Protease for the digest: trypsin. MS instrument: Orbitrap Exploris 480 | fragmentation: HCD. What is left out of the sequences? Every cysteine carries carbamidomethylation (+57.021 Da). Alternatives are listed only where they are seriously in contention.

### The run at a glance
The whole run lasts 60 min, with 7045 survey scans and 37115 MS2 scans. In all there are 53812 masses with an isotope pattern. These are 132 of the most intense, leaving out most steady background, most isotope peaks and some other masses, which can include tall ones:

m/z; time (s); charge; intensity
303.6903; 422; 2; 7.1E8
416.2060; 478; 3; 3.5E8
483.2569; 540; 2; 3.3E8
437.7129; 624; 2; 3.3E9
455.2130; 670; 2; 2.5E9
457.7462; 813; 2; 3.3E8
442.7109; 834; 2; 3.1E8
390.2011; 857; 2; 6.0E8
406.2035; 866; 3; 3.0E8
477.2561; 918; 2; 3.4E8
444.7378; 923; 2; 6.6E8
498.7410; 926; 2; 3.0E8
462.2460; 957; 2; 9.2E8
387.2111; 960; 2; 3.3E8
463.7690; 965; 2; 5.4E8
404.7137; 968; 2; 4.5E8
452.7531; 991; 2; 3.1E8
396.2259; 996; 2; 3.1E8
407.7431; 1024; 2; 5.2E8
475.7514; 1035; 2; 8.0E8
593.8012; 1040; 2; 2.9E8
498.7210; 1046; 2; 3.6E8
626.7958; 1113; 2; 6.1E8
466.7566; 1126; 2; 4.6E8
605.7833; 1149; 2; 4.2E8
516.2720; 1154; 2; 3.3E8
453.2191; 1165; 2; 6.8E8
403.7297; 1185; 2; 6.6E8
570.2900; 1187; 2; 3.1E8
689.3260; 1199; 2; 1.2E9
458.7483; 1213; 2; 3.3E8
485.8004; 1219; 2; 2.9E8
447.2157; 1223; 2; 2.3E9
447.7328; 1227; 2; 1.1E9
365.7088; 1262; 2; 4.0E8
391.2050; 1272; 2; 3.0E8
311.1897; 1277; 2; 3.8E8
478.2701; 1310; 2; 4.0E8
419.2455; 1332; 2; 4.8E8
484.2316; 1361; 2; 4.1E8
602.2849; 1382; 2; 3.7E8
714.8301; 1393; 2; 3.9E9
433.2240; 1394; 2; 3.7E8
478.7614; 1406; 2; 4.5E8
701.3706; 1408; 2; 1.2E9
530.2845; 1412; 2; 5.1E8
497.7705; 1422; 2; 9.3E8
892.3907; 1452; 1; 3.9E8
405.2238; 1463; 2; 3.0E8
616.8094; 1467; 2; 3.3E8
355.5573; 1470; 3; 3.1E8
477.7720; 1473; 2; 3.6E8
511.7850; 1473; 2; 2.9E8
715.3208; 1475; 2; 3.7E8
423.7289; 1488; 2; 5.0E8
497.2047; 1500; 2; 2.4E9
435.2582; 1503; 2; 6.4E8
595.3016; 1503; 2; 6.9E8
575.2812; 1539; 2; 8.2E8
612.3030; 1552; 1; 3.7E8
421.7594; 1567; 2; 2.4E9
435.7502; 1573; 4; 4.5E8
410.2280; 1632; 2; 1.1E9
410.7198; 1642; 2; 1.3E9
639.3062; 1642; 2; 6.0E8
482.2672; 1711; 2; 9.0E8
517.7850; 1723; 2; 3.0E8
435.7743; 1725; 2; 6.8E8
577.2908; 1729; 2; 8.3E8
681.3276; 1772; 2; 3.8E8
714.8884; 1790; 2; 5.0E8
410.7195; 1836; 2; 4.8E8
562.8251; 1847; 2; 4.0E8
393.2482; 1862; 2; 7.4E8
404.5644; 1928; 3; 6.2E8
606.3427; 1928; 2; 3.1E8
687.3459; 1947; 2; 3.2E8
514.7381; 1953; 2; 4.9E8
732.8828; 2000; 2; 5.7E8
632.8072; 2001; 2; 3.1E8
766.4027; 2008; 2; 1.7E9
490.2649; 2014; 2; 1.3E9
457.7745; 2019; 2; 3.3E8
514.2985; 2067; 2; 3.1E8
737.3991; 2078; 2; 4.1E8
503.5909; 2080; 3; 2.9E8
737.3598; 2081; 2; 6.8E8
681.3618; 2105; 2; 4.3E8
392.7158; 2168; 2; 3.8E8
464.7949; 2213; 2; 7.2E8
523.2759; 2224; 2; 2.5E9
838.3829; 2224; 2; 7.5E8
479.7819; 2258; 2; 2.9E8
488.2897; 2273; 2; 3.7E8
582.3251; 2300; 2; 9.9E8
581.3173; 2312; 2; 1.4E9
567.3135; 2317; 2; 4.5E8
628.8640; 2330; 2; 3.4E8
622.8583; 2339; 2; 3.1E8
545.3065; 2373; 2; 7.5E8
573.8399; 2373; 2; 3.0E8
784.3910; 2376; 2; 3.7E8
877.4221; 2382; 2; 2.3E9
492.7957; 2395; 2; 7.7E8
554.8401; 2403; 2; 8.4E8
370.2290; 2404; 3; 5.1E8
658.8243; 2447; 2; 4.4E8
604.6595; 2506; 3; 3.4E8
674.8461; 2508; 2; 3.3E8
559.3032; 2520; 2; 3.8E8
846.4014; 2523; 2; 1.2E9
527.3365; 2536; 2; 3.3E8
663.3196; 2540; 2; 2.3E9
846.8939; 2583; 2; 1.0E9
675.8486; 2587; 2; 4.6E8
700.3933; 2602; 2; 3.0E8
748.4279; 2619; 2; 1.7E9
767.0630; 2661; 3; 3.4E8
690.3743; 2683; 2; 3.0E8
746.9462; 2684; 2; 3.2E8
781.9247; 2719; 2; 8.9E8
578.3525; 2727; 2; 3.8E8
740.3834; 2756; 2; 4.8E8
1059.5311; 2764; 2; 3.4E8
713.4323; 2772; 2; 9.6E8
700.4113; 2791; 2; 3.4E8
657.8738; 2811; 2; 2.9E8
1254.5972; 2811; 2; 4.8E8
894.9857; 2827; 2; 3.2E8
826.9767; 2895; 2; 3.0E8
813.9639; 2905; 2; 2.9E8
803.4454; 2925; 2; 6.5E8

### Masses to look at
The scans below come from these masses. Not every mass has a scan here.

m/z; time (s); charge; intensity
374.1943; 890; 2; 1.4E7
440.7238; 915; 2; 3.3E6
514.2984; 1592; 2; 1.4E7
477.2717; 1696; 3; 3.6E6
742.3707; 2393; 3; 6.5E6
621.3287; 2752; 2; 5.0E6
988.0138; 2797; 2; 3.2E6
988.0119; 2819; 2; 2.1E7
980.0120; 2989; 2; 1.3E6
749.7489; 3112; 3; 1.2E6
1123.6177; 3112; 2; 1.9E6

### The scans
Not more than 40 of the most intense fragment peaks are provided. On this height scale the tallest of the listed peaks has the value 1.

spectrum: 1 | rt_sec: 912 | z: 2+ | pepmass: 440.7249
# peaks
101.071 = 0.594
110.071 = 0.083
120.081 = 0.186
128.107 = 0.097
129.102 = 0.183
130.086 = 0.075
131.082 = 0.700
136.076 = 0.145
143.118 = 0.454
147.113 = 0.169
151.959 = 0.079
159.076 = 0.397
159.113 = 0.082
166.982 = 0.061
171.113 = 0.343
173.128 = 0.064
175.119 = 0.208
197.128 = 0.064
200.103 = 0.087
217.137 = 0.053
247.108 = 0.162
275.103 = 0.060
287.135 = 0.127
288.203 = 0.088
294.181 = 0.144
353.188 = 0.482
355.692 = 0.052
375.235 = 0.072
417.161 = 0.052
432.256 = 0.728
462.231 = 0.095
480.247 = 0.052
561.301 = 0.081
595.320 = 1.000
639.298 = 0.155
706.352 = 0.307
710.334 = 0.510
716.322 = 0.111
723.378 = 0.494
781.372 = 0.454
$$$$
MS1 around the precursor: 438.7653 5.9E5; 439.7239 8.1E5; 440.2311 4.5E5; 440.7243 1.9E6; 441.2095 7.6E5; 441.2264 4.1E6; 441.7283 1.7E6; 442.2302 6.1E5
Interpreted peaks: y(1) +K at 147.113, y(2) +F at 294.181, y(5) +SEE at 639.298, y(6) +A at 710.334, y(7) +A at 781.372, b(2) +VA at 171.113, y(1)-H2O at 129.102, y(1)-NH3 at 130.086, b(7)-H2O at 716.322, a(2) at 143.118, internal-ASEE at 417.161, imm. F at 120.081
ID: VAASEEFK
Confidence in the match: 0.99

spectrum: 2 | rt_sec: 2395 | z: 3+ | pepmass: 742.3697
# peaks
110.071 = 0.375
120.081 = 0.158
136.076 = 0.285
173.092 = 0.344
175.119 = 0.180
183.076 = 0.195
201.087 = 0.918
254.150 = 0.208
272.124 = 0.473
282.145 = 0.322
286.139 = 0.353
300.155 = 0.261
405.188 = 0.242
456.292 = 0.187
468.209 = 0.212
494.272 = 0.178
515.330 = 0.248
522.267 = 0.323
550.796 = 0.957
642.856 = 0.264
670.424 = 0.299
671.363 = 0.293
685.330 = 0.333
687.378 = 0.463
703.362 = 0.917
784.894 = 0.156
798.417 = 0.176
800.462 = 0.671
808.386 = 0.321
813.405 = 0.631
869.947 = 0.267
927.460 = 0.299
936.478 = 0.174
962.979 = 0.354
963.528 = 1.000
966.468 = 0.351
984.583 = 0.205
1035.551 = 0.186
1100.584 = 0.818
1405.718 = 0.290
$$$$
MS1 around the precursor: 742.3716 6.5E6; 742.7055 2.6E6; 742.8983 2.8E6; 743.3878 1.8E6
Interpreted peaks: y(8) at 808.386, y(9) +K at 936.478, y(10) +V at 1035.551, y(13) +PCI at 1405.718, y(13)++ at 703.362, y(14)++ +Y at 784.894, y(15)++ +G at 813.405, y(16)++ +I at 869.947, y(17)++ +D at 927.460, y(18)++ +A at 962.979, b(2) +EA at 201.087, b(3) +V at 300.155, y(13)-CH4SO++ at 671.363, b(2)-H2O at 183.076, b(3)-H2O at 282.145, b(5)-H2O at 468.209, b(15)-NH3++ at 798.417, a(2) at 173.092, internal-VAD at 286.139, imm. Y at 136.076
ID: EAVADIGYPCIVKPVM[+15.9949]SSSGK as its M+1 isotope
Confidence in the match: 0.99

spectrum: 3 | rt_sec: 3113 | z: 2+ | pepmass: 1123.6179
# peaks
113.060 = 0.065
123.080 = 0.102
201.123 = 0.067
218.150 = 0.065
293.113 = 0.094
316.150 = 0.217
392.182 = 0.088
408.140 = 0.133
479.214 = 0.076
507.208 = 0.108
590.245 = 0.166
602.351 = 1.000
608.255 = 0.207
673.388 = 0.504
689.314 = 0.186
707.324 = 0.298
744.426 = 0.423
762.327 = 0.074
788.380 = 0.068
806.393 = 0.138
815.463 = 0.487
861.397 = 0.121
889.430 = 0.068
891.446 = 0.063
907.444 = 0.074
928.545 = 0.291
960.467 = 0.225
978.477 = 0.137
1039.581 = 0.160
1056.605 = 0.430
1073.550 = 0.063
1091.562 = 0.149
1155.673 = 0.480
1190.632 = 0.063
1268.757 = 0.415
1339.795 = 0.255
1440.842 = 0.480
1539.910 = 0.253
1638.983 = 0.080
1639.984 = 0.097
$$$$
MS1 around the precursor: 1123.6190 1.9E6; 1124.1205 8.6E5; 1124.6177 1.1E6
Interpreted peaks: y(2) +AK at 218.150, y(6) at 602.351, y(7) +A at 673.388, y(8) +A at 744.426, y(9) +A at 815.463, y(10) +L at 928.545, y(11) +Q at 1056.605, y(12) +V at 1155.673, y(13) +L at 1268.757, y(14) +A at 1339.795, y(15) +T at 1440.842, y(16) +V at 1539.910, y(17) +V at 1638.983, b(2) +SL at 201.123, b(3) +D at 316.150, b(4) +Y at 479.214, b(5) +E at 608.255, b(6) +V at 707.324, b(7) +V at 806.393, b(8) +T at 907.444, b(9) +A at 978.477, b(10) +L at 1091.562, b(11) +V at 1190.632, y(11)-NH3 at 1039.581, b(5)-H2O at 590.245, b(6)-H2O at 689.314, b(7)-H2O at 788.380, b(8)-H2O at 889.430, b(9)-H2O at 960.467, b(10)-H2O at 1073.550, internal-YE at 293.113, internal-LDY at 392.182, internal-DYE at 408.140, internal-DYEV at 507.208, y(17) 13C at 1639.984
ID: SLDYEVVTALVQLAAAPSSLAK
Confidence in the match: 0.99

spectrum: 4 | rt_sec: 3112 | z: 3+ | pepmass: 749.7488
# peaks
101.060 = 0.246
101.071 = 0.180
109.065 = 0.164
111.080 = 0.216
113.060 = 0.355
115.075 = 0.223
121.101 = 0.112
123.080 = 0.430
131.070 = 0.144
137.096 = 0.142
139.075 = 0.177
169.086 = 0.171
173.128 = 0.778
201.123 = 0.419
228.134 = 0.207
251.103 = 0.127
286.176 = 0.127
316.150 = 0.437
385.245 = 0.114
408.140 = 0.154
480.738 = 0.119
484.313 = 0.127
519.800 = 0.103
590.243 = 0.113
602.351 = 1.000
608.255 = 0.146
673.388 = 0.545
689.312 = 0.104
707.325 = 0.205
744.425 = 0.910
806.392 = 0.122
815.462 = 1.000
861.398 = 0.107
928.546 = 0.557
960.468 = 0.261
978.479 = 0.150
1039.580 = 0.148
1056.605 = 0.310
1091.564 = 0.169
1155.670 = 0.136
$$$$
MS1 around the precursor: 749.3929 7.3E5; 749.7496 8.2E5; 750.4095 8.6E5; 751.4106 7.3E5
Interpreted peaks: y(6) at 602.351, y(7) +A at 673.388, y(8) +A at 744.425, y(9) +A at 815.462, y(10) +L at 928.546, y(11) +Q at 1056.605, y(12) +V at 1155.670, b(2) +SL at 201.123, b(3) +D at 316.150, b(5) +YE at 608.255, b(6) +V at 707.325, b(7) +V at 806.392, b(9) +TA at 978.479, b(10) +L at 1091.564, y(11)-NH3 at 1039.580, y(11)-H2O++ at 519.800, b(5)-H2O at 590.243, b(6)-H2O at 689.312, b(9)-H2O at 960.468, a(2) at 173.128, internal-VQ at 228.134, internal-TAL at 286.176, internal-VTAL at 385.245, internal-DYE at 408.140, imm. Q at 101.071
ID: SLDYEVVTALVQLAAAPSSLAK as its M+1 isotope
Confidence in the match: 0.99

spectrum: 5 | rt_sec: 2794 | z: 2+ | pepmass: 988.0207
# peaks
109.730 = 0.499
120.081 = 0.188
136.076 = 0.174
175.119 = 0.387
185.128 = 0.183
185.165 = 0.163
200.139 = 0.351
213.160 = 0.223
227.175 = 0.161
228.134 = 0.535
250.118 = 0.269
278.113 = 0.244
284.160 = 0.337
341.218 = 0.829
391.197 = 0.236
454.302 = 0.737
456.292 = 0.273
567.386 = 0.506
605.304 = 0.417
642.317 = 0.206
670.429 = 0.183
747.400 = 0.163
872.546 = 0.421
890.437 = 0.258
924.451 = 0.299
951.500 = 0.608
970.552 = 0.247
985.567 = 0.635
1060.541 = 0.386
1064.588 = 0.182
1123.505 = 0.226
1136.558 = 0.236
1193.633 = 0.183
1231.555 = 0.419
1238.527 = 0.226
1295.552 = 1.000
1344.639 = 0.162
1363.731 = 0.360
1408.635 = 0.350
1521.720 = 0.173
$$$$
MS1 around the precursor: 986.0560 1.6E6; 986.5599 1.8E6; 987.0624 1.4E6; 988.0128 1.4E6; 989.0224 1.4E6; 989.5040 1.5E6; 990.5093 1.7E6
Interpreted peaks: y(1) +R at 175.119, y(7) at 747.400, y(11) at 1123.505, y(12) +D at 1238.527, y(13) +G at 1295.552, y(14) +I at 1408.635, y(15) +L at 1521.720, b(2) +NI at 228.134, b(3) +I at 341.218, b(4) +L at 454.302, b(5) +L at 567.386, y(13)-CH4SO at 1231.555, y(14)-CH4SO at 1344.639, a(2) at 200.139, internal-II at 227.175
ID: NIILLIGDGM[+15.9949]GDSEITAAR
Confidence in the match: 0.90

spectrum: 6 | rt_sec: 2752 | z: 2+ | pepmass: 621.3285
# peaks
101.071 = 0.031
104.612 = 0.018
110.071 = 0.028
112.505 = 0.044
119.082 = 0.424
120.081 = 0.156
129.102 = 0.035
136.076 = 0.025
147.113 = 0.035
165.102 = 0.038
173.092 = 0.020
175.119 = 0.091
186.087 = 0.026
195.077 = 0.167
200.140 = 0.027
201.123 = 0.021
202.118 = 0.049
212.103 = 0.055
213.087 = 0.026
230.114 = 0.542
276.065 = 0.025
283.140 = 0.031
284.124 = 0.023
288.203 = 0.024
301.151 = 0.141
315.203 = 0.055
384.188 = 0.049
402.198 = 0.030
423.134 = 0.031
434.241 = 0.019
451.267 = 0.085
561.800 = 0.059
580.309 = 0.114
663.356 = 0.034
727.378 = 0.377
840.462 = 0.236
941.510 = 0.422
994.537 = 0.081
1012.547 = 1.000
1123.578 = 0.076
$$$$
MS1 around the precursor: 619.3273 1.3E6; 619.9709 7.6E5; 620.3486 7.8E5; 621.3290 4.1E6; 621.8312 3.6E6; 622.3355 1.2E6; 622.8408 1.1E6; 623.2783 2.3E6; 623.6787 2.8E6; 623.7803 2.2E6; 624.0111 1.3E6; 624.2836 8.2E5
Interpreted peaks: y(1) +R at 175.119, y(2) +L at 288.203, y(3) +Y at 451.267, y(4) +E at 580.309, y(5) +F at 727.378, y(6) +L at 840.462, y(7) +T at 941.510, y(8) +A at 1012.547, b(2) +TQ at 230.114, b(3) +A at 301.151, b(4) +T at 402.198, y(3)-NH3 at 434.241, y(8)-H2O at 994.537, y(9)-NH3 at 1123.578, y(9)-H2O++ at 561.800, b(2)-H2O at 212.103, b(2)-NH3 at 213.087, b(3)-H2O at 283.140, b(3)-NH3 at 284.124, b(4)-H2O at 384.188, a(2) at 202.118, internal-AT at 173.092, imm. Q at 101.071, imm. F at 120.081, imm. Y at 136.076
ID: TQATLFEYLR
Confidence in the match: 0.99

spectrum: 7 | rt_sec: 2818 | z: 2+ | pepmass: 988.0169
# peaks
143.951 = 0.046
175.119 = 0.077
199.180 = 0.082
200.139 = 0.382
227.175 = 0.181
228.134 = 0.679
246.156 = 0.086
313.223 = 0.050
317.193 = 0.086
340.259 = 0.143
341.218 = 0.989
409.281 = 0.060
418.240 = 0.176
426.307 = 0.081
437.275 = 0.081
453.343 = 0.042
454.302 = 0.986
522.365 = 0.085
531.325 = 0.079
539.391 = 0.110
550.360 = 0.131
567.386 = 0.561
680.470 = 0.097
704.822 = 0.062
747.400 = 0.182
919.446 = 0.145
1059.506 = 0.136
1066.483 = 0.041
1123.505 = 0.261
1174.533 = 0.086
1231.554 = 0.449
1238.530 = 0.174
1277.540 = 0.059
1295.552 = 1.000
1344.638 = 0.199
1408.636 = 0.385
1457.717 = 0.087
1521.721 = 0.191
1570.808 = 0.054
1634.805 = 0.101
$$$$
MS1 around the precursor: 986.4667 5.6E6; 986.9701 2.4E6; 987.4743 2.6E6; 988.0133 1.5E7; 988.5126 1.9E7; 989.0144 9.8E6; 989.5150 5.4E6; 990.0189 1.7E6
Same precursor as scan 5 and at about the same time. Recurring here: scan 5's b(5), y(1), y(7), y(11), y(12), y(13), y(14) and y(15).
Interpreted peaks: y(1) +R at 175.119, y(2) +A at 246.156, y(3) +A at 317.193, y(4) +T at 418.240, y(5) +I at 531.325, y(7) +SE at 747.400, y(9) +GD at 919.446, y(10) +M[+15.9949] at 1066.483, y(11) +G at 1123.505, y(12) +D at 1238.530, y(13) +G at 1295.552, y(14) +I at 1408.636, y(14)++ at 704.822, y(15) +L at 1521.721, y(16) +L at 1634.805, b(2) +NI at 228.134, b(3) +I at 341.218, b(4) +L at 454.302, b(5) +L at 567.386, b(6) +I at 680.470, y(11)-CH4SO at 1059.506, y(12)-CH4SO at 1174.533, y(13)-CH4SO at 1231.554, y(13)-H2O at 1277.540, y(14)-CH4SO at 1344.638, y(15)-CH4SO at 1457.717, y(16)-CH4SO at 1570.808, b(4)-NH3 at 437.275, b(5)-NH3 at 550.360, a(2) at 200.139, a(3) at 313.223, a(4) at 426.307, a(5) at 539.391, internal-II-CO at 199.180, internal-II at 227.175, internal-IIL at 340.259, internal-IILL at 453.343
ID: NIILLIGDGM[+15.9949]GDSEITAAR
Confidence in the match: 0.90

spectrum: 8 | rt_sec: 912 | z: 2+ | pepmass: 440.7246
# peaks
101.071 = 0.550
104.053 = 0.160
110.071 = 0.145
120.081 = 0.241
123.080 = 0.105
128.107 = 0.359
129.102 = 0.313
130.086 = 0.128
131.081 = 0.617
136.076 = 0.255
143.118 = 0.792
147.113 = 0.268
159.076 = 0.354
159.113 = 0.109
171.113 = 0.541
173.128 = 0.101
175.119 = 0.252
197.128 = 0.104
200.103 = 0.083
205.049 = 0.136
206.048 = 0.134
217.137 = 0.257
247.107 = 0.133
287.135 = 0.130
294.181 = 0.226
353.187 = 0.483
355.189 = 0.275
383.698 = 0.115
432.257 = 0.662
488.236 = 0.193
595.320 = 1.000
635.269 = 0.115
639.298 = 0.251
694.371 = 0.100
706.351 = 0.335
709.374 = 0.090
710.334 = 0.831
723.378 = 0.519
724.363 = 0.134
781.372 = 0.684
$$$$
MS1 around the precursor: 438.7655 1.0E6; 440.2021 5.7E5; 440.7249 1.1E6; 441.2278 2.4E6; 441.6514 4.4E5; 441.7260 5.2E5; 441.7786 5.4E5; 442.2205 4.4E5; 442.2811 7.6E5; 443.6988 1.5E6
Same precursor as scan 1 and at about the same time. Recurring here: that scan's b(2), y(1), y(2), y(5), y(6) and y(7).
Interpreted peaks: y(1) +K at 147.113, y(2) +F at 294.181, y(5) +SEE at 639.298, y(6) +A at 710.334, y(7) +A at 781.372, b(2) +VA at 171.113, y(1)-H2O at 129.102, y(1)-NH3 at 130.086, a(2) at 143.118, imm. F at 120.081
ID: VAASEEFK
Confidence in the match: 0.99

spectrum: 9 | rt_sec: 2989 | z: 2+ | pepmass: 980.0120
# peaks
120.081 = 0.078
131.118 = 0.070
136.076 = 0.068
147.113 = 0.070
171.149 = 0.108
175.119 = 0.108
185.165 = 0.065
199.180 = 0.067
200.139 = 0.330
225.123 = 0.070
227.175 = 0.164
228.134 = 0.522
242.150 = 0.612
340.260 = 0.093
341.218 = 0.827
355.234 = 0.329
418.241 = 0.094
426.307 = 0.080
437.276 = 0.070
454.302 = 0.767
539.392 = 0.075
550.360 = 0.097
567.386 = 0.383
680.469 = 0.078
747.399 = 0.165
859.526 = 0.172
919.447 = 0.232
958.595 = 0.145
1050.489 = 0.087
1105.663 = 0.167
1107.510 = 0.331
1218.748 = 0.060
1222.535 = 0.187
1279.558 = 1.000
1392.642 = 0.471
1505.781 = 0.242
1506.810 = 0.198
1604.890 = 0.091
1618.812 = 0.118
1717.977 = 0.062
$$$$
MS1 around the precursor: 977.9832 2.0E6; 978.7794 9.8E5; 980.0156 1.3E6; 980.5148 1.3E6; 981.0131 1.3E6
Against scan 7, the neutral mass is about 16.01 Da lighter. Recurring here: scan 7's b(3), b(4), b(5), b(6), y(1), y(4), y(7) and y(9). Moved by the same mass: that scan's y(10) to 1050.489, y(11) to 1107.510, y(12) to 1222.535, y(13) to 1279.558, y(14) to 1392.642.
Interpreted peaks: y(1) +R at 175.119, y(4) +TAA at 418.241, y(7) +SEI at 747.399, y(9) +GD at 919.447, y(10) +M at 1050.489, y(11) +G at 1107.510, y(12) +D at 1222.535, y(13) +G at 1279.558, y(14) +I at 1392.642, y(16) +LL at 1618.812, b(2) +NI at 228.134, b(3) +I at 341.218, b(4) +L at 454.302, b(5) +L at 567.386, b(6) +I at 680.469, b(4)-NH3 at 437.276, b(5)-NH3 at 550.360, a(2) at 200.139, a(4) at 426.307, a(5) at 539.392, internal-II-CO at 199.180, internal-II at 227.175, internal-IIL at 340.260
ID: NIILLIGDGMGDSEITAAR
Confidence in the match: 0.99

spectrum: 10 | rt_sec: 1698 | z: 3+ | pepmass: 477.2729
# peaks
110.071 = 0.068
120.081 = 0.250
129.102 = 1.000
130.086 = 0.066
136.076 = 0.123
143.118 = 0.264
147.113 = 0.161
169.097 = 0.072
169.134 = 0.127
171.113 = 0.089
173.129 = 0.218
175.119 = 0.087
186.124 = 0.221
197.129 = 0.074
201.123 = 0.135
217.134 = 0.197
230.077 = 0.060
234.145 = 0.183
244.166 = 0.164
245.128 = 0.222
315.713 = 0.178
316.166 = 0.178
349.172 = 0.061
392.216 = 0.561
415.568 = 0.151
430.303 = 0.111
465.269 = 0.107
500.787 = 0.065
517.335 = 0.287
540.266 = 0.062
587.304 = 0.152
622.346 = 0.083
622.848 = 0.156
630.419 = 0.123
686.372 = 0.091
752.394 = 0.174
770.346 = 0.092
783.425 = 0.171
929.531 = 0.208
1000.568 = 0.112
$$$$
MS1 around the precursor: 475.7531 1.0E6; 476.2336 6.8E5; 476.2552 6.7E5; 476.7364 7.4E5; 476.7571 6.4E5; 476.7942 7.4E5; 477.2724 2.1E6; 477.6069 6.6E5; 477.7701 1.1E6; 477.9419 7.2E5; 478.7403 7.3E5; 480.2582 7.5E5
Interpreted peaks: y(1) +K at 147.113, y(2) +S at 234.145, y(3) +N[+0.9840] at 349.172, y(8) at 929.531, y(8)++ at 465.269, y(9) +A at 1000.568, y(9)++ at 500.787, y(11)++ +PF at 622.848, y(11)+++ at 415.568, b(2) +GK at 186.124, y(1)-H2O at 129.102, y(1)-NH3 at 130.086, b(2)-NH3 at 169.097, internal-PFA at 316.166, imm. F at 120.081
ID: GKPFAPLLEKN[+0.9840]SK
Confidence in the match: 0.99

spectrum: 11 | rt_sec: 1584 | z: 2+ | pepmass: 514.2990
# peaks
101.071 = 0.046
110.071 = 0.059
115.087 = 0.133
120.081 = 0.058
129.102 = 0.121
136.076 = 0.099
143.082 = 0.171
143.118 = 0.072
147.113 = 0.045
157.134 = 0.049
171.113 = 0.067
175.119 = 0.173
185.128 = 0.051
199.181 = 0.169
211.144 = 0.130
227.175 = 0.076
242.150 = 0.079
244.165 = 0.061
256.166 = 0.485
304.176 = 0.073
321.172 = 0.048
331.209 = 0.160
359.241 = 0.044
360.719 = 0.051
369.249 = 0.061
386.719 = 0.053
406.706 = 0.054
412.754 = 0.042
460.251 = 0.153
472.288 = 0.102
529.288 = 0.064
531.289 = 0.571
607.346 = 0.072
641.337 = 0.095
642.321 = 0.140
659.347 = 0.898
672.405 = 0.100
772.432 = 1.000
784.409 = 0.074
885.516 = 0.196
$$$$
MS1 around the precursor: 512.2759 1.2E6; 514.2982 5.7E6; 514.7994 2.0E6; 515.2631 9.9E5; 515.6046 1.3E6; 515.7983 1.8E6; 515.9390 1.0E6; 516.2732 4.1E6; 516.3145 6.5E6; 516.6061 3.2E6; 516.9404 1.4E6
Interpreted peaks: y(1) +R at 175.119, y(3) +GV at 331.209, y(4) +E at 460.251, y(5) +A at 531.289, y(6) +Q at 659.347, y(7) +L at 772.432, y(7)++ at 386.719, y(8) +I at 885.516, b(2) +AA at 143.082, b(3) +I at 256.166, b(4) +L at 369.249, y(6)-H2O at 641.337, y(6)-NH3 at 642.321, y(6)-H2O++ at 321.172, a(2) at 115.087, internal-AI-CO at 157.134, internal-AI at 185.128, internal-IL-CO at 199.181, internal-IL at 227.175, internal-LQ at 242.150, imm. Q at 101.071
ID: AAILQAEGVR
Confidence in the match: 0.99

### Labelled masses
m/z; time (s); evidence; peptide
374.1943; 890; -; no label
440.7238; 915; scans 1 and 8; VAASEEFK
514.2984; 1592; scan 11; AAILQAEGVR
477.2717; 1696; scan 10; GKPFAPLLEKN[+0.9840]SK
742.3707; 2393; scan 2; EAVADIGYPCIVKPVM[+15.9949]SSSGK as its M+1 isotope
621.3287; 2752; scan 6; TQATLFEYLR
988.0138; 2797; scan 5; NIILLIGDGM[+15.9949]GDSEITAAR
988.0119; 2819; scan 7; NIILLIGDGM[+15.9949]GDSEITAAR
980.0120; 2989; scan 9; NIILLIGDGMGDSEITAAR
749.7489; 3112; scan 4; SLDYEVVTALVQLAAAPSSLAK as its M+1 isotope
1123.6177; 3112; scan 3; SLDYEVVTALVQLAAAPSSLAK